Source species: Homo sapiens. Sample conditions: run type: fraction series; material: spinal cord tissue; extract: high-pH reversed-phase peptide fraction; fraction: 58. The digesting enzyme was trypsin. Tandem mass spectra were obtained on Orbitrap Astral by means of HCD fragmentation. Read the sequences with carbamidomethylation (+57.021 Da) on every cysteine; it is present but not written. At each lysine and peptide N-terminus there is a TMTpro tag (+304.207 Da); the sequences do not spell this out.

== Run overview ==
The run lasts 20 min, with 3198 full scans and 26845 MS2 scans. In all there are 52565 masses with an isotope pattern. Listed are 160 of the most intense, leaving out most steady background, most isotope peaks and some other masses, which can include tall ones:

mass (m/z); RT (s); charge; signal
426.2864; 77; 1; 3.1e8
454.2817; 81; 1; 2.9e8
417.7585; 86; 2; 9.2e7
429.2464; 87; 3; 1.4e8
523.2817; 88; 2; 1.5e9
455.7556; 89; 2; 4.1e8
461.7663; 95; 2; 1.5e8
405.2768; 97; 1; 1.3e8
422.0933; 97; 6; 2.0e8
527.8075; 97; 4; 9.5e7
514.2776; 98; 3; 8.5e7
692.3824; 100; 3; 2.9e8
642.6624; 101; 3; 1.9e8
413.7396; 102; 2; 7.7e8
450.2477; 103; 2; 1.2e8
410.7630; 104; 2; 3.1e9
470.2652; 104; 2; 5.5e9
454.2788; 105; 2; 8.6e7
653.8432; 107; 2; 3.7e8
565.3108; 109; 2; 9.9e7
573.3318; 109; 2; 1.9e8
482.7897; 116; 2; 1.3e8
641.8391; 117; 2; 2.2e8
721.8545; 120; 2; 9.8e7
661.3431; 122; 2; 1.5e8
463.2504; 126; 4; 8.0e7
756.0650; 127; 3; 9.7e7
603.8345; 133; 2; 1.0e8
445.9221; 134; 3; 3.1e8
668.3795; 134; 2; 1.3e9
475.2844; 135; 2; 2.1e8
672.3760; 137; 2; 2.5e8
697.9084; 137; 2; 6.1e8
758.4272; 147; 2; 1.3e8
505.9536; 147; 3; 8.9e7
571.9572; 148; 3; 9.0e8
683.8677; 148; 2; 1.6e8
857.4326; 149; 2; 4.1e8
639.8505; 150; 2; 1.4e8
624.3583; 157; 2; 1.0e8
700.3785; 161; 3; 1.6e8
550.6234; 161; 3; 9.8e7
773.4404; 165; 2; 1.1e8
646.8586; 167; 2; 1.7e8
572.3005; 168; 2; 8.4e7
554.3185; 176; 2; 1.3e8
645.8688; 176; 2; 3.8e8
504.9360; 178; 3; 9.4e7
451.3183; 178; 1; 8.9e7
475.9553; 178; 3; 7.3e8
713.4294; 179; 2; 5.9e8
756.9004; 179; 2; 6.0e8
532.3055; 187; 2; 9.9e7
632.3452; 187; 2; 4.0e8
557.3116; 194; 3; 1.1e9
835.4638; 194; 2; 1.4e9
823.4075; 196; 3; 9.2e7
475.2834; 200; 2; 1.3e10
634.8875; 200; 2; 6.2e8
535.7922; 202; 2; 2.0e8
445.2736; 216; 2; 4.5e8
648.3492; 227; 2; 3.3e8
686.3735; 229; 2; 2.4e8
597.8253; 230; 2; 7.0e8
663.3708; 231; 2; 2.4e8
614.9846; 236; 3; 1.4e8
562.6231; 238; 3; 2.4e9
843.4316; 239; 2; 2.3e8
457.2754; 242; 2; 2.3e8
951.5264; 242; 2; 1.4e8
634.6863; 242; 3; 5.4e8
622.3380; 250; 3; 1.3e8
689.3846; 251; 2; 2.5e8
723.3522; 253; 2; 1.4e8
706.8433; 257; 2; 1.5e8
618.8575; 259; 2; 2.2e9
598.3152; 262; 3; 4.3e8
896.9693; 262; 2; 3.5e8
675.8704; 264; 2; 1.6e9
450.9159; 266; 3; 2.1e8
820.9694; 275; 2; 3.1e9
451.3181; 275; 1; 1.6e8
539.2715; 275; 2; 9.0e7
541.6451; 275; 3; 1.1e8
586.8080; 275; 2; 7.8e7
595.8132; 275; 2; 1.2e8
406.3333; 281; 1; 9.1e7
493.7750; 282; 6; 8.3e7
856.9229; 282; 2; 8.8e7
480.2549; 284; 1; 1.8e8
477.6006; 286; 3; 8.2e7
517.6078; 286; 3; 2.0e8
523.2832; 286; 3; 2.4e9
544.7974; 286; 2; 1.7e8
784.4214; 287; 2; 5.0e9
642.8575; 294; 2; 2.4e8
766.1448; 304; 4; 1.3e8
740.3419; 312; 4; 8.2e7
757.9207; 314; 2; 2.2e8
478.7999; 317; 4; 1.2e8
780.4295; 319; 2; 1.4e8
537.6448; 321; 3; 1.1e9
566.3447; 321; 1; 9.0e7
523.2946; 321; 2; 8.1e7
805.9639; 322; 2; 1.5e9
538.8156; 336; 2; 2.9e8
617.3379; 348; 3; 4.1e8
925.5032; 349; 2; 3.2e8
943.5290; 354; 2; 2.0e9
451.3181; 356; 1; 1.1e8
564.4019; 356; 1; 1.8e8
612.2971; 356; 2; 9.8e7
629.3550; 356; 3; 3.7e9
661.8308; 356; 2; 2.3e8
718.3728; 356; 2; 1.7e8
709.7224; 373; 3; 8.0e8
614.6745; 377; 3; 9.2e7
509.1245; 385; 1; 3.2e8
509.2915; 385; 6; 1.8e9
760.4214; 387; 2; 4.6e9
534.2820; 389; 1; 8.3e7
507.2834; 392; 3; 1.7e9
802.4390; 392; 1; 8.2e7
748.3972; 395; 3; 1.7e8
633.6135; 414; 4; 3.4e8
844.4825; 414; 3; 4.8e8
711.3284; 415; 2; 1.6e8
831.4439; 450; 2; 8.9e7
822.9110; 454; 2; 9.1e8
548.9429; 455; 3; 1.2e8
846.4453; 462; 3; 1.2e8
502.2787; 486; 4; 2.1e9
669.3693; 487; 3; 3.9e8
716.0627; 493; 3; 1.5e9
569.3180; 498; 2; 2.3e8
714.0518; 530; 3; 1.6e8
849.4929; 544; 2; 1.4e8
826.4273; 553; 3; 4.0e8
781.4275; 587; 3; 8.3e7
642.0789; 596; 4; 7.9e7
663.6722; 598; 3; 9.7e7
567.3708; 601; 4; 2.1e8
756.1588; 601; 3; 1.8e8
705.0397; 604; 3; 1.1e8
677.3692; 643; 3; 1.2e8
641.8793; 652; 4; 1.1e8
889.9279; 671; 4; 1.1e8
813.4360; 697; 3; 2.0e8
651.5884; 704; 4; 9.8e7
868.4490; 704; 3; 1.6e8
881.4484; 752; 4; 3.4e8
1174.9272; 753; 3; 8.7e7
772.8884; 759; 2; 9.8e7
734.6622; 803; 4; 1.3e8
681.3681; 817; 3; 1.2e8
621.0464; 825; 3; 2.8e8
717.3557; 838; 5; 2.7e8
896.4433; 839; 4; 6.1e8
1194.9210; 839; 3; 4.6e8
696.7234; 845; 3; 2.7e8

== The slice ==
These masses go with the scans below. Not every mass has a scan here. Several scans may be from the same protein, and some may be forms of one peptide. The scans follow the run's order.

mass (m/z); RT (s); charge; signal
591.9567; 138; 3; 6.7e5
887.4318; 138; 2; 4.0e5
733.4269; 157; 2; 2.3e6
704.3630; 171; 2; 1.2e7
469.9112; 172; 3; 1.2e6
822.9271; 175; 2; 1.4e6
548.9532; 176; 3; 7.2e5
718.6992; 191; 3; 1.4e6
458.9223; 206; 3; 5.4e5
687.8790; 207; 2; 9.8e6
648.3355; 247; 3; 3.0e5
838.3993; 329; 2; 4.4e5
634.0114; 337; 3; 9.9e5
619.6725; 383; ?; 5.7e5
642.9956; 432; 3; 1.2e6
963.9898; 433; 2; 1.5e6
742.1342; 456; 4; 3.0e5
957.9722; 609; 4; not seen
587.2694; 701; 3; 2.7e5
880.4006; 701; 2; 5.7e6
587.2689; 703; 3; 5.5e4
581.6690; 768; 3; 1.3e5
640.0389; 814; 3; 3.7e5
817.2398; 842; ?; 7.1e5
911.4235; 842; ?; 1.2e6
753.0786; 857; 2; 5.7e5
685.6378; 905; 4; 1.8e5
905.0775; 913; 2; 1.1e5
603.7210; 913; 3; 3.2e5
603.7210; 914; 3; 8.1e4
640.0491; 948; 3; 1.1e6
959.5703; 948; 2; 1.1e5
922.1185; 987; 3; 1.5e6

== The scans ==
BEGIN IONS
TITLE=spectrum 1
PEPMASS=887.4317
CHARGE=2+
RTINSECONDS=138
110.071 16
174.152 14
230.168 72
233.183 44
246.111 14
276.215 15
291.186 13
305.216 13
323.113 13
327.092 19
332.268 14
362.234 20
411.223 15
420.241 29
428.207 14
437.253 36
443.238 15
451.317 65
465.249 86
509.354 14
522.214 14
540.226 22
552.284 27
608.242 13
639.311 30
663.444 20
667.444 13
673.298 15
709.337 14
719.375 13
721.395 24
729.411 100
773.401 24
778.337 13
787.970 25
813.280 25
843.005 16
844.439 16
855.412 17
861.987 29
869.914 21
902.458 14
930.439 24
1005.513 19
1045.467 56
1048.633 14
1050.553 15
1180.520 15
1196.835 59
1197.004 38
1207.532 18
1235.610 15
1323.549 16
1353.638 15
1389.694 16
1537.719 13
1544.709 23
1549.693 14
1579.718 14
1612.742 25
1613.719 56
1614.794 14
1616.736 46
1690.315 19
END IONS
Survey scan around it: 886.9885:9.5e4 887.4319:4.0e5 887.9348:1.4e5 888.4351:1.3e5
Peaks accounted for: y3+ 729.411, b1+ 465.249, y1+ 451.317, b6+ 1045.467, a1+ 437.253, b3+ 639.311, b2+ 552.284, b5+ 930.439, b8+ 1323.549, y4+ 844.439, tag ion 305.216
Proposed sequence: CSSQYDYDK (confidence 99%)
Protein: Probable E3 ubiquitin-protein ligase HECTD4 (HECTD4, Q9Y4D8)

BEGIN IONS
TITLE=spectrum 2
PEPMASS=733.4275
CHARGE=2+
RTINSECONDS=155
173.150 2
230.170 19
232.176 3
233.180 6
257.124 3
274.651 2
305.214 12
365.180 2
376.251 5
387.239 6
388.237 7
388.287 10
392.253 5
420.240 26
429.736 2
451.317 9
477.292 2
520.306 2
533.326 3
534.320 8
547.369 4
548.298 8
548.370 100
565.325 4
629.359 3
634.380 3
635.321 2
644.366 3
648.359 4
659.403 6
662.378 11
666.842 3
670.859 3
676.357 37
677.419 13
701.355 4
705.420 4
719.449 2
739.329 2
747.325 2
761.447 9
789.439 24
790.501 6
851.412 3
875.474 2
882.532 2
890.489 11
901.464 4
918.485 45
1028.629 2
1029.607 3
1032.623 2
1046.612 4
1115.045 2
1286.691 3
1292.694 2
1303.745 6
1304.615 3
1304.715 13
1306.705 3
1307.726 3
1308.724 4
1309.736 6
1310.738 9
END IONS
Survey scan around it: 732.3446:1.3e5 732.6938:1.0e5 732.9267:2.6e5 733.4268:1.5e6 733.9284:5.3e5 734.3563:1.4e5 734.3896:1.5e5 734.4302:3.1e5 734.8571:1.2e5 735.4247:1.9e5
Peaks accounted for: y2+ 548.370, b5+ 918.485, b3+ 676.357, b1+ 420.240, b4+ 789.439, y3+ 677.419, tag ion 305.214, a5+ 890.489, y1+ 451.317, a4+ 761.447, b2+ 548.298, y3-H2O+ 659.403, y4+ 790.501, y4-NH3++ 387.239, b5-NH3+ 901.464, a3+ 648.359, y6+ 1046.612, internal QQ 257.124, a2+ 520.306
Proposed sequence: DQQLEPK (confidence 99%)
Protein: Stromal membrane-associated protein 1 (SMAP1, Q8IYB5)

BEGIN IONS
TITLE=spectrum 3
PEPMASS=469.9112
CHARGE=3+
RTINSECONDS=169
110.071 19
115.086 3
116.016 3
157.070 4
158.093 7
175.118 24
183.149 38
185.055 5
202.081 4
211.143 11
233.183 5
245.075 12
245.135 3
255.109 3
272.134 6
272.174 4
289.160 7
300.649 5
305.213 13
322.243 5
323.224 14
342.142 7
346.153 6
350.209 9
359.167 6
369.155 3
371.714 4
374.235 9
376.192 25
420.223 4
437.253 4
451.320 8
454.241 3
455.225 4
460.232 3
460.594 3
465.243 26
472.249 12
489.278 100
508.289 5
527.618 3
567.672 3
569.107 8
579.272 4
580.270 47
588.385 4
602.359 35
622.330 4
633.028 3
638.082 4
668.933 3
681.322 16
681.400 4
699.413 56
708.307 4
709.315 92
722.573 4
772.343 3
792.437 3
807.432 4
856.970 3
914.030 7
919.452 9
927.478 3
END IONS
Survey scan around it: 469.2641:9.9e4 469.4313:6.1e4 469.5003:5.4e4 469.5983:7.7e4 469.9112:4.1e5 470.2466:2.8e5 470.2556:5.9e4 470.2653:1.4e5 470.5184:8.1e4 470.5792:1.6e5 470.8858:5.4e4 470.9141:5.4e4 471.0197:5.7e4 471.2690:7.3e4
Peaks accounted for: y4+ 489.278, b3+ 709.315, y6+ 699.413, b2+ 580.270, internal PI-CO 183.149, y5+ 602.359, b1+ 465.243, y3+ 376.192, y1+ 175.118, a3+ 681.322, tag ion 305.213, internal DE 245.075, y8++ 472.249, internal PI 211.143, y6++ 350.209, b5+ 919.452, y2+ 289.160, y1-NH3+ 158.093, y2-NH3+ 272.134, y3-NH3+ 359.167, y6-H2O+ 681.400, internal SN 202.081, a1+ 437.253
Proposed sequence: CDEPILSNR (confidence 99%)
Protein: Phosphatidylethanolamine-binding protein 1 (PEBP1, P30086)

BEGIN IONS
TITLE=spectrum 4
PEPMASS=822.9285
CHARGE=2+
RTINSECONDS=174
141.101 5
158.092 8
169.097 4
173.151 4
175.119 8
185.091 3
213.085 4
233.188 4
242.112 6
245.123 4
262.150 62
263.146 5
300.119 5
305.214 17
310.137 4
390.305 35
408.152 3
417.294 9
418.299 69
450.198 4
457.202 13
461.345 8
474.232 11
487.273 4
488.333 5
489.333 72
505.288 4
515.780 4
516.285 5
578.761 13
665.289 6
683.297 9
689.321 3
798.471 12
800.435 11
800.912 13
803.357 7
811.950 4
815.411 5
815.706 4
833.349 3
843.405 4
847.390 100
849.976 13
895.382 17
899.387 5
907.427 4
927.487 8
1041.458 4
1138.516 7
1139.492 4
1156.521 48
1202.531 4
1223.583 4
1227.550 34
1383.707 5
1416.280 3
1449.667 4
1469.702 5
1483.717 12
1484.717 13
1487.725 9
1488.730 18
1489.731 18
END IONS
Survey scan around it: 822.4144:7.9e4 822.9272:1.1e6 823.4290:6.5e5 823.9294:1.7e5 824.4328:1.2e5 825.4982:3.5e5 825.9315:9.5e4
Peaks accounted for: y9+ 847.390, b2+ 489.333, b1+ 418.299, y2+ 262.150, y12+ 1156.521, a1+ 390.305, y13+ 1227.550, tag ion 305.214, y4-NH3+ 457.202, y12++ 578.761, b5+ 798.471, y4+ 474.232, y1-NH3+ 158.092, y1+ 175.119, a2+ 461.345, y12-H2O+ 1138.516, internal GSP 242.112, b12+ 1383.707, internal SPD 300.119, internal AP-CO 141.101, y12-NH3+ 1139.492, internal PPD 310.137, y2-NH3+ 245.123, internal AP 169.097, y11-H2O+ 1041.458, internal PD 213.085, y7+ 689.321, internal SP 185.091
Proposed sequence: IAPPDGTAGSPDSR (confidence 99%)
Protein: Probable E3 ubiquitin-protein ligase HECTD4 (HECTD4, Q9Y4D8)

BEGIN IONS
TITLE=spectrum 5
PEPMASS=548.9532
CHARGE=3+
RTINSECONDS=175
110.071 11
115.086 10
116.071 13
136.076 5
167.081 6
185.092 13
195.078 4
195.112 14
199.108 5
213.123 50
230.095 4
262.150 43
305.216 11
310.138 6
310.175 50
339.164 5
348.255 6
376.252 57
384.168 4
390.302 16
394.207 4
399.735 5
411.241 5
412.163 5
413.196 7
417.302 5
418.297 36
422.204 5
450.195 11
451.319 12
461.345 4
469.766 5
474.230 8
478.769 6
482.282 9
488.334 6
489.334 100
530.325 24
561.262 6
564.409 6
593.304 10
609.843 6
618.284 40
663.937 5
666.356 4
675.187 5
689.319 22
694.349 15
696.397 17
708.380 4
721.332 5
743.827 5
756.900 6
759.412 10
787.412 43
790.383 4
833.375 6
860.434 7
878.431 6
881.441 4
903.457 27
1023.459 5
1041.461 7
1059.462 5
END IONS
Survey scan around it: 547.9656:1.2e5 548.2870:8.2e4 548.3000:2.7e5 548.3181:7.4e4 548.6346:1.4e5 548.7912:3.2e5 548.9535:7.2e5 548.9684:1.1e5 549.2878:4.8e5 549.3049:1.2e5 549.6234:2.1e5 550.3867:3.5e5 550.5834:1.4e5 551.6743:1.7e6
Same neutral mass as scan 4, at another charge and at about the same time. Recurring here: that scan's b1+, b2+, y2+, y4+ and y7+.
Peaks accounted for: b2+ 489.334, y2+ 262.150, y6+ 618.284, b1+ 418.297, y7+ 689.319, a1+ 390.302, tag ion 305.216, y4+ 474.230, y11-H2O+ 1041.461, internal PPD 310.138, y5+ 561.262, y11+ 1059.462, a2+ 461.345
Proposed sequence: IAPPDGTAGSPDSR (confidence 99%)
Protein: Probable E3 ubiquitin-protein ligase HECTD4 (HECTD4, Q9Y4D8)

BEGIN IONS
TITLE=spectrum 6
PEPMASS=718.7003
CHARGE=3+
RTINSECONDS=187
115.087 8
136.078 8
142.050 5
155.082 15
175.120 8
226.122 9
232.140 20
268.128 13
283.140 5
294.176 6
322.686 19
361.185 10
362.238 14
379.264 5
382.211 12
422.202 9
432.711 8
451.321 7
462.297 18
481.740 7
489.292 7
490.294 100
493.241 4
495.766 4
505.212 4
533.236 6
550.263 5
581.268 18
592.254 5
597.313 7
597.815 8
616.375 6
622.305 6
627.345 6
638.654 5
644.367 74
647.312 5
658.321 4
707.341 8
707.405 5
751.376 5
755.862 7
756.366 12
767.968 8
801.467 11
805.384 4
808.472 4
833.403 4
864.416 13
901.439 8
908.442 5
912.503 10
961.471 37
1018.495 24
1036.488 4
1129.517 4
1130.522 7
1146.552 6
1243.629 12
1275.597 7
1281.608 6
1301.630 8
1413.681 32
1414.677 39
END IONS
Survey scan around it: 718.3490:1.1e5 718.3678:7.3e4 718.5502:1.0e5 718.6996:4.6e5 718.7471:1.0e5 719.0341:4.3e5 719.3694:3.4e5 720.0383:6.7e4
Peaks accounted for: b2+ 490.294, b4+ 644.367, y14+ M+1 1414.677, y9+ 961.471, y14+ 1413.681, y10+ 1018.495, y2+ 232.140, y5+ 581.268, a2+ 462.297, internal PG 155.082, b1+ 362.238, y8+ 864.416, internal GPP[Oxidation] 268.128, y12+ 1243.629, y15++ M+1 756.366, y3+ 361.185, internal PGPP[Oxidation]G 422.202, Y immonium 136.078, y8++ 432.711, y14++ 707.341, y1+ 175.120, y15++ 755.862, a4+ 616.375, y12++ 622.305, b4-NH3+ 627.345, y11+ 1146.552, internal QPG 283.140, y7+ 751.376, internal PP[Oxidation]GPQG 550.263, y11-NH3+ 1129.517, internal PP[Oxidation]GPQ 493.241
Proposed sequence: GQPGPP[Oxidation]GPQGPP[Oxidation]GIGYEGR (confidence 70%) or another sequence or form (confidence 30%)
Protein: Collagen alpha-1(XVIII) chain (COL18A1, P39060), if the peptide is right

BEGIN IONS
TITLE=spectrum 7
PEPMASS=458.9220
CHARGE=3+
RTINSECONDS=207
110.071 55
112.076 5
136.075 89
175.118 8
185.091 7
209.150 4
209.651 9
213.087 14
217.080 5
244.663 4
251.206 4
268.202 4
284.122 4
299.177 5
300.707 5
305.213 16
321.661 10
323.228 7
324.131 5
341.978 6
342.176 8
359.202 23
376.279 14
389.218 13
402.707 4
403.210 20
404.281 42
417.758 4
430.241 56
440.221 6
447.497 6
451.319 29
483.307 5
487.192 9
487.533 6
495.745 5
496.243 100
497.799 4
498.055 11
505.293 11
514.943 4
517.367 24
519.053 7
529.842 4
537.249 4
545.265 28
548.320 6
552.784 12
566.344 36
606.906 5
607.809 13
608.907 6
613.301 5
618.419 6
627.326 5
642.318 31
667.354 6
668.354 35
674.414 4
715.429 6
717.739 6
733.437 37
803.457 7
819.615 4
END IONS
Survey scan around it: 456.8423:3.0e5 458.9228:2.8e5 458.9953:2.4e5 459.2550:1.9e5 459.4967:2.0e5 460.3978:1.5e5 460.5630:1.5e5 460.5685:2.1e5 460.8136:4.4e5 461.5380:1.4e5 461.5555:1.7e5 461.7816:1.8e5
Peaks accounted for: y4+ 430.241, b1+ 404.281, b4+ 733.437, y6+ 642.318, y5+ 545.265, b2+ 517.367, y3+ 359.202, tag ion 305.213, y6++ 321.661, y1+ 175.118, y3-NH3+ 342.176, b4-H2O+ 715.429, internal PDA 284.122
Proposed sequence: VLTDPDAPSR (confidence 99%)
Protein: Phosphatidylethanolamine-binding protein 1 (PEBP1, P30086)

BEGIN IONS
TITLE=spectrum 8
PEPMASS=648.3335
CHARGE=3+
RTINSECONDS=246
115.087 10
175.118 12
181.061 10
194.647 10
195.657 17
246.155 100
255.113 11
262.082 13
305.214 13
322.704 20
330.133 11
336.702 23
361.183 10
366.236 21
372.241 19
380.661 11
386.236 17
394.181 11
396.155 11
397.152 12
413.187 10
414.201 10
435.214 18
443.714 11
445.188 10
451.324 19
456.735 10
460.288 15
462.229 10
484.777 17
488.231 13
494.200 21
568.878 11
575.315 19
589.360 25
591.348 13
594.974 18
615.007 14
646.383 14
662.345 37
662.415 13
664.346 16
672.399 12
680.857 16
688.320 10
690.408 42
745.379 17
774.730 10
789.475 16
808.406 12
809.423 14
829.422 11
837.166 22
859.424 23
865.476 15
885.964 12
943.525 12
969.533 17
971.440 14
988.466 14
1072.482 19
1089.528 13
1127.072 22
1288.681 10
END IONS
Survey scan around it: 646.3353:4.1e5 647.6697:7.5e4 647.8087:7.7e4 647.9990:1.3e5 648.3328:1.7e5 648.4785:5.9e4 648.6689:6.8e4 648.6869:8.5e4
Peaks accounted for: y2+ 246.155, b4+ 690.408, y6+ 662.345, b3+ 589.360, y8-CH4SO+ 859.424, y5+ 575.315, y7-CH4SO+ 745.379, b5+ 789.475, y9-CH4SO+ 988.466, a4+ 662.415, tag ion 305.214, y1+ 175.118, b4-H2O+ 672.399, y4+ 462.229, y3+ 361.183
Proposed sequence: INGTVTENM[Oxidation]SLTDAR as its M+1 isotope (confidence 99%)
Protein: Tight junction protein 2 (TJP2, Q9UDY2)

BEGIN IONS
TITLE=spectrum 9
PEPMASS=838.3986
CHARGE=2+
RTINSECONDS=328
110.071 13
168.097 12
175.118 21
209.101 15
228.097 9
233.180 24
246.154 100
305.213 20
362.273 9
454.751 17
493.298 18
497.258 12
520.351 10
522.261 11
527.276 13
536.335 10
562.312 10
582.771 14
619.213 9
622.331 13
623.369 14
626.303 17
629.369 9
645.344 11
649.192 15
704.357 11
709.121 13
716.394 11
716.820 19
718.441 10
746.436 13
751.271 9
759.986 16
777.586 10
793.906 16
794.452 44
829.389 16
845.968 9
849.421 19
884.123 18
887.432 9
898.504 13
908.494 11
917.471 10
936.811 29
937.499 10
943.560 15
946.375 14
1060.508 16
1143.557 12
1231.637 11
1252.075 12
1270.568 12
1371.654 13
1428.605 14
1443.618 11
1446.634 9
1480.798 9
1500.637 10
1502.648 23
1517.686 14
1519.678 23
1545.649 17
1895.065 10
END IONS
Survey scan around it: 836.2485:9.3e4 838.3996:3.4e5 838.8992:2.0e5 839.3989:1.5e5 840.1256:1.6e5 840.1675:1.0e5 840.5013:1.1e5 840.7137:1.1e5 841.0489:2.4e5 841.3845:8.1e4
Peaks accounted for: no ion series assigned
Proposed sequence: unassigned

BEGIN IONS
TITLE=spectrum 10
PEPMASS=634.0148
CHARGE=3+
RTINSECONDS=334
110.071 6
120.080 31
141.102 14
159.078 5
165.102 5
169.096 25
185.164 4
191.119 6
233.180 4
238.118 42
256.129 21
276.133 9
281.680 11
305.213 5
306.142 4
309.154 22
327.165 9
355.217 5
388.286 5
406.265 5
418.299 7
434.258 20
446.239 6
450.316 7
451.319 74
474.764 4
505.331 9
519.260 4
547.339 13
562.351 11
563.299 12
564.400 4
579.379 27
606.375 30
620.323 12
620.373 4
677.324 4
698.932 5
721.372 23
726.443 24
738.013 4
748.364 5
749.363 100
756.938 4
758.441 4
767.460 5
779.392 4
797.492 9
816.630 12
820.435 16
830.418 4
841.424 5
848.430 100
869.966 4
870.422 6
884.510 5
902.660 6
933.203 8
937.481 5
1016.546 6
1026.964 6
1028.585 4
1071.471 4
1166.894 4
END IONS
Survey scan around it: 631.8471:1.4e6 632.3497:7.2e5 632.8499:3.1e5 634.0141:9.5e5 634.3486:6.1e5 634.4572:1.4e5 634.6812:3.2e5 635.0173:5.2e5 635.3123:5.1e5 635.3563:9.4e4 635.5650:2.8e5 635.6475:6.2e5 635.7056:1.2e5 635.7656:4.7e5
Peaks accounted for: b5+ 848.430, b4+ 749.363, y1+ 451.319, internal PAS-H2O 238.118, F immonium 120.080, y2+ 579.379, internal PA 169.096, y3+ 726.443, a4+ 721.372, internal PAS 256.129, b1+ 434.258, a5+ 820.435, internal PA-CO 141.102, b3+ 620.323, b2+ 563.299, y2-NH3+ 562.351, y2-NH3++ 281.680, y4+ 797.492, internal PASA 327.165, internal FQ 276.133, a1+ 406.265, y5+ 884.510, y3-NH3++ 355.217, tag ion 305.213, internal AS 159.078, internal SAF 306.142, b5-H2O+ 830.418
Proposed sequence: EEGEVPASAFQK (confidence 99%)
Protein: Caveolae-associated protein 3 (CAVIN3, Q969G5)

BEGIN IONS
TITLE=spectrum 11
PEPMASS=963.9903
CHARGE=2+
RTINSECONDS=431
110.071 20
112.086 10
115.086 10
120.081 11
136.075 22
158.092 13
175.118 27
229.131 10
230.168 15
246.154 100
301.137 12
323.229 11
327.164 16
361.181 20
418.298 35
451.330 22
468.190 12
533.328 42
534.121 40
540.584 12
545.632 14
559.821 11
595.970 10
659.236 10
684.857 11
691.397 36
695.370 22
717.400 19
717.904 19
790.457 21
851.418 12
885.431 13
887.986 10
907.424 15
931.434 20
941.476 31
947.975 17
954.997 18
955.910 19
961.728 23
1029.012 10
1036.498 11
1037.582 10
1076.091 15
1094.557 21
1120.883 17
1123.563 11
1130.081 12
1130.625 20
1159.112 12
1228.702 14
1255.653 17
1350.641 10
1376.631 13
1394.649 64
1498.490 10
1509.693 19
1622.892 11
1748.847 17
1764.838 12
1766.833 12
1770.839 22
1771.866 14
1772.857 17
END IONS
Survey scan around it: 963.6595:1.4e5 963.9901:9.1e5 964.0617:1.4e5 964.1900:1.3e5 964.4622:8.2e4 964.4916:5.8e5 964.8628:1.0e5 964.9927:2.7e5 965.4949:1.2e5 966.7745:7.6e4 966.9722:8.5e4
Peaks accounted for: y2+ 246.154, y13+ 1394.649, b2+ 533.328, b4+ 691.397, b1+ 418.298, y1+ 175.118, b5+ 790.457, y3+ 361.181, y14+ 1509.693, parent-H2O++ 954.997, y8+ 907.424, y1-NH3+ 158.092, y13-H2O+ 1376.631, y2-NH3+ 229.131, R-NH3 immonium 112.086
Proposed sequence: IN[Deamidated]GTVTENMSLTDAR (confidence 99%)
Protein: Tight junction protein 2 (TJP2, Q9UDY2)

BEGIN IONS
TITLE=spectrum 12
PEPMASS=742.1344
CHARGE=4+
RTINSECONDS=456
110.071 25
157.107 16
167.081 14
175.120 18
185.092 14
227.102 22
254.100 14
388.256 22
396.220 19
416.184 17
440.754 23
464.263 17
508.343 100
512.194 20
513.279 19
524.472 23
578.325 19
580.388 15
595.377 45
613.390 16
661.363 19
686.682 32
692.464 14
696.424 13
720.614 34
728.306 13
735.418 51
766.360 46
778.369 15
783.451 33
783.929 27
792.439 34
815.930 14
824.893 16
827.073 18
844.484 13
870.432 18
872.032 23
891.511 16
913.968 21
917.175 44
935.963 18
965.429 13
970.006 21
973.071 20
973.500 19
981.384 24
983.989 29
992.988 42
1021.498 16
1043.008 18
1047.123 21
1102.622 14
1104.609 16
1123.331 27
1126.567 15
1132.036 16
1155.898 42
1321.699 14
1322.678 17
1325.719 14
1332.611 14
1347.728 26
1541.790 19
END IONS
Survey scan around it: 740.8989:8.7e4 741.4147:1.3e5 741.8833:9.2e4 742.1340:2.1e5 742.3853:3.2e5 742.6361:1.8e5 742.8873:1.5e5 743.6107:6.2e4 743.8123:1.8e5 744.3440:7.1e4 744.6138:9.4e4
Peaks accounted for: y2+ 508.343, b4+ 735.418, y3+ 595.377, b15++ 992.988, b5+ 792.439, y5+ 783.451, b15-H2O++ 983.989, b10+ 1347.728, H immonium 110.071, y6++ 440.754, b14++ 935.963, b6+ 891.511, b18-H2O++ 1126.567, y4+ 696.424
Proposed sequence: TLTDGVLDIN[Deamidated]HEQENTPSTSGK (confidence 90%)
Protein: Liprin-alpha-1 (PPFIA1, Q13136)

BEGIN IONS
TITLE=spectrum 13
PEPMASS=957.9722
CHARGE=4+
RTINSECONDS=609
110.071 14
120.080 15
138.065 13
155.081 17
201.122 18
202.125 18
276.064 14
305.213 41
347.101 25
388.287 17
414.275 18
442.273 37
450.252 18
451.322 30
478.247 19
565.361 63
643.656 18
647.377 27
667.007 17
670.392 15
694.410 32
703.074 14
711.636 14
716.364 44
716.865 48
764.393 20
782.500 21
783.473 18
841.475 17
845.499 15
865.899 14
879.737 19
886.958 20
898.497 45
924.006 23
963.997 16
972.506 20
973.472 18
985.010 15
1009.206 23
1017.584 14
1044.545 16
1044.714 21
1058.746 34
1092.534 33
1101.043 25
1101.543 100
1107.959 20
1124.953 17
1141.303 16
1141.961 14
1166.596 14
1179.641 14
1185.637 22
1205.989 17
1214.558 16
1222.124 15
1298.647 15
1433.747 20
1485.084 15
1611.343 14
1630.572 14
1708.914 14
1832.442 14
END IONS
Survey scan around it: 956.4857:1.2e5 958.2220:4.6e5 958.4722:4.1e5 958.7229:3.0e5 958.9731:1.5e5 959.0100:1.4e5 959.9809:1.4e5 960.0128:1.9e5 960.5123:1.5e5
Peaks accounted for: y2+ 565.361, b10++ M+1 716.865, b5+ 898.497, b10++ 716.364, tag ion 305.213, b1+ 442.273, b18-NH3++ 1092.534, y3+ 694.410, y1+ 451.322, internal CDA 347.101, b18++ 1101.043, b15++ 972.506, b11-NH3++ 764.393, b13++ 886.958, a1+ 414.275, b4+ 783.473, y4+ 841.475, b15-NH3++ 963.997, b3+ 670.392, F immonium 120.080, H immonium 110.071
Proposed sequence: HIDIDPNNAHILDGNAADLQAECDAFENK (confidence 90%)
Protein: Glucosamine-6-phosphate deaminase 2 (GNPDA2, Q8TDQ7)

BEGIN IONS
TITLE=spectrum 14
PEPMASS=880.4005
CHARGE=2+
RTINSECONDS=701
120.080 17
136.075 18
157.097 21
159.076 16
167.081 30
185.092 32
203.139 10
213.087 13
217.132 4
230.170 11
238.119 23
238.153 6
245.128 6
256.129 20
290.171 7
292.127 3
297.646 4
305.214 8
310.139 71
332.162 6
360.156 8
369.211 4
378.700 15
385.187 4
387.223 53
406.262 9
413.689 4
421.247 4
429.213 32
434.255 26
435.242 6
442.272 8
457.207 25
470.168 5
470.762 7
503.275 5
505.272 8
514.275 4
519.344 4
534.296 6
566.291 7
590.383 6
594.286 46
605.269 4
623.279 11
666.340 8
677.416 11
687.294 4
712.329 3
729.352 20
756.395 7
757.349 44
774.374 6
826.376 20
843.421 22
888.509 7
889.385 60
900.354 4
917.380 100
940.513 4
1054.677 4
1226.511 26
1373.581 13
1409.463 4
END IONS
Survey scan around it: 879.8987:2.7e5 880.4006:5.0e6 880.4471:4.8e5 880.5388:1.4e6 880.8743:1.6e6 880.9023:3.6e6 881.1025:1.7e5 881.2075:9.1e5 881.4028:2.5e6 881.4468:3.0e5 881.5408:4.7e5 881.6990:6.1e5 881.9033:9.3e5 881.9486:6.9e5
Peaks accounted for: b4+ 917.380, internal PPD 310.139, a4+ 889.385, y4+ 387.223, b2+ 594.286, b3+ 757.349, internal PS 185.092, internal PS-H2O 167.081, b1+ 434.255, b7+ 1226.511, internal PPDF 457.207, internal PSA-H2O 238.119, y8+ 843.421, internal PS-CO 157.097, internal PSA 256.129, a3+ 729.352, Y immonium 136.075, F immonium 120.080, internal SA 159.076, b8+ 1373.581, internal PD 213.087, y2+ 203.139, a1+ 406.262, tag ion 305.214, internal PDF 360.156, a2+ 566.291, y3+ 290.171, internal FPS 332.162, y5+ 534.296, internal FP 245.128, internal CPPD 470.168, y4-H2O+ 369.211, internal FP-CO 217.132
Proposed sequence: ECYCPPDFPSAL (confidence 99%)
Protein: Prolargin (PRELP, P51888)

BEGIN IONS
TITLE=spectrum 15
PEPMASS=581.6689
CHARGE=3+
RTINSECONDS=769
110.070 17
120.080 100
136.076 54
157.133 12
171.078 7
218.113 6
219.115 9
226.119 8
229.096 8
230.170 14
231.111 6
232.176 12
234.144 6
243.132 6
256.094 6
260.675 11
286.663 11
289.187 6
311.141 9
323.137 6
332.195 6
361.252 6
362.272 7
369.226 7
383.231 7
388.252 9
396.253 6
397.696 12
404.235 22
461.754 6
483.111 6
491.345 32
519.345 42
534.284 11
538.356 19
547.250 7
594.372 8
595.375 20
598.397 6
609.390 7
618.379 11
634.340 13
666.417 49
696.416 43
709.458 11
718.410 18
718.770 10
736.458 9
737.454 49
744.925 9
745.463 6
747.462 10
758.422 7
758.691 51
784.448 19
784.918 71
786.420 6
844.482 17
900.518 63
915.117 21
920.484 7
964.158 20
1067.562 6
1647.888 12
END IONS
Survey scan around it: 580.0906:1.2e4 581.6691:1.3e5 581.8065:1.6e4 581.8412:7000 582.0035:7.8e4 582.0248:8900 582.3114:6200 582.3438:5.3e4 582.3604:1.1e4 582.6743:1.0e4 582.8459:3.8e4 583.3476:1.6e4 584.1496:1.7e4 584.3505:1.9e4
Peaks accounted for: F immonium 120.080, b5+ 900.518, Y immonium 136.076, b3+ 666.417, b4+ 737.454, b2+ 519.345, y3+ 595.375, y2+ 538.356, a4+ 709.458, y2-H2O++ 260.675, internal YF 311.141, internal FA 219.115, internal IFA 332.195, y3-H2O++ 289.187
Proposed sequence: TIFAYFTGSK (confidence 99%)
Protein: Thioredoxin domain-containing protein 17 (TXNDC17, Q9BRA2)

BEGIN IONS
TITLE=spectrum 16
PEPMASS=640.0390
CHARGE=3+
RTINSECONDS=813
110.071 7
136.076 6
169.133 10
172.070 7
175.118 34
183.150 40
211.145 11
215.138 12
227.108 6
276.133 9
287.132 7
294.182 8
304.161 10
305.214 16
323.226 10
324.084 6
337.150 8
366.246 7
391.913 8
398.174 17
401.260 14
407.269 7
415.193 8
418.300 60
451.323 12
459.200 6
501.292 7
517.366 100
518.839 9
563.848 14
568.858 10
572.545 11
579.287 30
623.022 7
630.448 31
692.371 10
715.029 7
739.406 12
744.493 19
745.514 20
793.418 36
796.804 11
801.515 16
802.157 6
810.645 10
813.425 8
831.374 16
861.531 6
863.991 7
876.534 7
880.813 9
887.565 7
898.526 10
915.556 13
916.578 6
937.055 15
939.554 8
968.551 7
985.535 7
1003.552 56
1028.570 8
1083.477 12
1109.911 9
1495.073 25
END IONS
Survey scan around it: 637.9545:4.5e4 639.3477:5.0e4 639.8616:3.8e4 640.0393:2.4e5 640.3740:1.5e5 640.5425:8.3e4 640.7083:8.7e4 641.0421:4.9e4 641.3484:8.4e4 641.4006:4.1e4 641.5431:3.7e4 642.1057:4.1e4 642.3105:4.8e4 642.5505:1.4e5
Peaks accounted for: b2+ 517.366, b1+ 418.300, y8+ 1003.552, internal PI-CO 183.150, y6+ 793.418, y1+ 175.118, b3+ 630.448, y4+ 579.287, b4+ 744.493, tag ion 305.214, b5+ 801.515, b6+ 915.556, internal IT 215.138, internal PI 211.145, b6-NH3+ 898.526, y2+ 304.161, y5+ 692.371, internal FQ 276.133, y3-NH3+ 415.193, y8-H2O+ 985.535, a6+ 887.565, internal NG 172.070, y2-NH3+ 287.132
Proposed sequence: LVINGNPITIFQER (confidence 99%)
Protein: Glyceraldehyde-3-phosphate dehydrogenase (GAPDH, P04406)

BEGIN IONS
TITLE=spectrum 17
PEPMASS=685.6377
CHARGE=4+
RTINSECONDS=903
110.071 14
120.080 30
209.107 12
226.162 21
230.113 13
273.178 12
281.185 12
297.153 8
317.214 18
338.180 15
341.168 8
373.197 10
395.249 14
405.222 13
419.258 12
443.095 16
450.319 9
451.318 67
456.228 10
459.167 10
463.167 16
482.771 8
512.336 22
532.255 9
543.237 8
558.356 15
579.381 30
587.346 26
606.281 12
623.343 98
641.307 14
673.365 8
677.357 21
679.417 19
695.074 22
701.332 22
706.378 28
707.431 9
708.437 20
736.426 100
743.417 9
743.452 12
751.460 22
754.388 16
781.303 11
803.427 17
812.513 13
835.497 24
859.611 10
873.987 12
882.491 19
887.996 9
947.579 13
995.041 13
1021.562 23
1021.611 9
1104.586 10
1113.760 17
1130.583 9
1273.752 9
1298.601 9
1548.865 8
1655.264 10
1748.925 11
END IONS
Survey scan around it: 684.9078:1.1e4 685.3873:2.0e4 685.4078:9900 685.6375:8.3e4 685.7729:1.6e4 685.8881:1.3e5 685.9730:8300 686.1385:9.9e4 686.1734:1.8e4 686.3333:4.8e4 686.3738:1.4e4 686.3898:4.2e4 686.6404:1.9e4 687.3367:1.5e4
Peaks accounted for: b4+ 736.426, b3+ 623.343, y1+ 451.318, F immonium 120.080, y2+ 579.381, y8++ 587.346, b5+ 835.497, b7+ 1021.562, y4+ 751.460, y1++ 226.162, a4+ 708.437, internal TVH 338.180, H immonium 110.071, b16++ 995.041, internal TQ 230.113, y6-H2O+ 947.579, b1+ 419.258
Proposed sequence: NFGIVEGLMTTVHAITATQK (confidence 90%)
Protein: Glyceraldehyde-3-phosphate dehydrogenase (GAPDH, P04406)

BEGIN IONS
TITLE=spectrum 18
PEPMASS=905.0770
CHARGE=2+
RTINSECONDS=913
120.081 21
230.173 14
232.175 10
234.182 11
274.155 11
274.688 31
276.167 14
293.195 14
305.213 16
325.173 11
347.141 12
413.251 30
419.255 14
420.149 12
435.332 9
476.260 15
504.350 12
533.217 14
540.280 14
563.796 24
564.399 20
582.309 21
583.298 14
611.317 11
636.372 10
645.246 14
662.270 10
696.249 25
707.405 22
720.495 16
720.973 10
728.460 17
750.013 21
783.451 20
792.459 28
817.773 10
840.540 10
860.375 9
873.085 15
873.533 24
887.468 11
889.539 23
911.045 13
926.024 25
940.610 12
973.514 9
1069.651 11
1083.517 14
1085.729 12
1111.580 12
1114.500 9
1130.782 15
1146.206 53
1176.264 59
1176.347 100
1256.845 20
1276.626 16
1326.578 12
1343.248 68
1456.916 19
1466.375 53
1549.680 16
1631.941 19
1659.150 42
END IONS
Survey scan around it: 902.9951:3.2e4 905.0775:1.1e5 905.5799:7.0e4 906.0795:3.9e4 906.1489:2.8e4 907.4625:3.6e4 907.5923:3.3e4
Peaks accounted for: b4+ 792.459, y2+ 564.399, b4-CH4SO+ 728.460, tag ion 305.213, parent-CH4SO++ 873.085, y7+ 1130.782, a2+ 504.350, b6-CH4SO+ 940.610
Proposed sequence: LNM[Oxidation]ILVQILK (confidence 90%)
Protein: Exportin-1 (XPO1, O14980)

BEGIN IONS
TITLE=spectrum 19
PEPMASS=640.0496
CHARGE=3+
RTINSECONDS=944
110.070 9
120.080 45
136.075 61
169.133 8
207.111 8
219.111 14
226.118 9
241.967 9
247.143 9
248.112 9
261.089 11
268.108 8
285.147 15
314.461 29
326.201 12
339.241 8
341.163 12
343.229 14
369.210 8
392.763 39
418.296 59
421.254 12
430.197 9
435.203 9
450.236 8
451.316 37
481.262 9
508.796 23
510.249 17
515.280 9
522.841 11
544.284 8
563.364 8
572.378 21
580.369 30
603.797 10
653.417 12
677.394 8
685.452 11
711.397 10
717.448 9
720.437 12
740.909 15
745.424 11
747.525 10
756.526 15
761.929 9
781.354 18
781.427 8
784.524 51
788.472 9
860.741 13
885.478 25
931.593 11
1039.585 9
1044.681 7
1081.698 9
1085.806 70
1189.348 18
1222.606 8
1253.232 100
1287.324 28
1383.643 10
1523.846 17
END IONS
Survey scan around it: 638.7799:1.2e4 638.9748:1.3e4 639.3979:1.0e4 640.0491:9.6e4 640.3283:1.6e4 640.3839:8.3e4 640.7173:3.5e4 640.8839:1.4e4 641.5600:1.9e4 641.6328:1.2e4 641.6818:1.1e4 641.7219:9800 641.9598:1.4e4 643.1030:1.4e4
Peaks accounted for: Y immonium 136.075, b1+ 418.296, b5+ 784.524, F immonium 120.080, y1+ 451.316, y2+ 580.369, b3+ 572.378, a5+ 756.526, b4+ 685.452, b6+ 931.593, y3+ 711.397, b7+ 1044.681
Proposed sequence: LPGLVFLYMEK (confidence 99%)
Protein: Prolargin (PRELP, P51888)

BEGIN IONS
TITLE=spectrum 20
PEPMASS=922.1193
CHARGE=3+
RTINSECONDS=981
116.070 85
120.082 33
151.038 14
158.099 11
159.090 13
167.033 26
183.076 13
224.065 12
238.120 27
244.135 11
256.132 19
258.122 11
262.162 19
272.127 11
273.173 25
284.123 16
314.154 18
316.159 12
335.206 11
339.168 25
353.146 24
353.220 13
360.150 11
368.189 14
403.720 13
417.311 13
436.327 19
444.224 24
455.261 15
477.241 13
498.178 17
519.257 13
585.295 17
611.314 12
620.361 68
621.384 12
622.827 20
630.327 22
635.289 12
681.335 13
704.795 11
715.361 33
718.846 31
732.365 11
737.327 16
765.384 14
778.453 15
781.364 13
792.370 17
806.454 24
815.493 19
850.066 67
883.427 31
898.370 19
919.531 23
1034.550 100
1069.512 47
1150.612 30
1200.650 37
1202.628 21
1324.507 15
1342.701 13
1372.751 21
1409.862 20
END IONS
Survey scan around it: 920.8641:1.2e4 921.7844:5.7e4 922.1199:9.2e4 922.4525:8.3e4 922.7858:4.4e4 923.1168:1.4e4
Peaks accounted for: no ion series assigned
Proposed sequence: none found

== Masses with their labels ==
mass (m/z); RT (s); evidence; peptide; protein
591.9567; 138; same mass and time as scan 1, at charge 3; CSSQYDYDK; HECTD4
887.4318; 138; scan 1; CSSQYDYDK; HECTD4
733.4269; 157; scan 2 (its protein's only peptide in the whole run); DQQLEPK; SMAP1 (rests on one peptide)
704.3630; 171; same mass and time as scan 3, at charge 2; CDEPILSNR; PEBP1
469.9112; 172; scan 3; CDEPILSNR; PEBP1
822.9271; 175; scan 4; IAPPDGTAGSPDSR; HECTD4
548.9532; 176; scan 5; IAPPDGTAGSPDSR; HECTD4
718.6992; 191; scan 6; GQPGPP[Oxidation]GPQGPP[Oxidation]GIGYEGR (uncertain); COL18A1, if the peptide is right
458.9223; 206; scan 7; VLTDPDAPSR; PEBP1
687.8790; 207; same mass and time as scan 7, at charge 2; VLTDPDAPSR; PEBP1
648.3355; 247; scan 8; INGTVTENM[Oxidation]SLTDAR as its M+1 isotope; TJP2
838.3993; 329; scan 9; unlabelled; -
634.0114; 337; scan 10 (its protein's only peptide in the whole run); EEGEVPASAFQK; CAVIN3 (rests on one peptide)
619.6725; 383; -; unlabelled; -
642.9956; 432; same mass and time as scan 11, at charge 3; IN[Deamidated]GTVTENMSLTDAR; TJP2
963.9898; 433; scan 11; IN[Deamidated]GTVTENMSLTDAR; TJP2
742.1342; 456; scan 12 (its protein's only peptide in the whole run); TLTDGVLDIN[Deamidated]HEQENTPSTSGK; PPFIA1 (rests on one peptide)
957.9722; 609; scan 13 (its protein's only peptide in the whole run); HIDIDPNNAHILDGNAADLQAECDAFENK; GNPDA2 (rests on one peptide)
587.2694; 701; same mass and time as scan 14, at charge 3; ECYCPPDFPSAL; PRELP
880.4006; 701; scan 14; ECYCPPDFPSAL; PRELP
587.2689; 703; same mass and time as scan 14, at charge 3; ECYCPPDFPSAL; PRELP
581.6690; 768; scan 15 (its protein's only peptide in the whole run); TIFAYFTGSK; TXNDC17 (rests on one peptide)
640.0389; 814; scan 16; LVINGNPITIFQER; GAPDH
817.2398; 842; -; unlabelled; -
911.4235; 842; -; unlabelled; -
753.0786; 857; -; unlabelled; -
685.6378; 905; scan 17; NFGIVEGLMTTVHAITATQK; GAPDH
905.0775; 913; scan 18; LNM[Oxidation]ILVQILK; XPO1
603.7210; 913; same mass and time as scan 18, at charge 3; LNM[Oxidation]ILVQILK; XPO1
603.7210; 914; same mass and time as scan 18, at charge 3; LNM[Oxidation]ILVQILK; XPO1
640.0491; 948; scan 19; LPGLVFLYMEK; PRELP
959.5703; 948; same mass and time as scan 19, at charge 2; LPGLVFLYMEK; PRELP
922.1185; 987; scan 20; unlabelled; -

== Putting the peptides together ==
- Scans 1, 4 and 5: 2 peptides of Probable E3 ubiquitin-protein ligase HECTD4 (HECTD4, Q9Y4D8). These scans cover residues 669-677 and 3944-3957 of its 3996 residues.
- Scans 3 and 7: 2 peptides of Phosphatidylethanolamine-binding protein 1 (PEBP1, P30086). These scans cover residues 67-76 and 133-141 of its 187 residues.
- Scans 14 and 19: 2 peptides of Prolargin (PRELP, P51888). These scans cover residues 76-87 and 149-159 of its 382 residues.
- Scans 16 and 17: 2 peptides of Glyceraldehyde-3-phosphate dehydrogenase (GAPDH, P04406). These scans cover residues 67-80 and 167-186 of its 335 residues.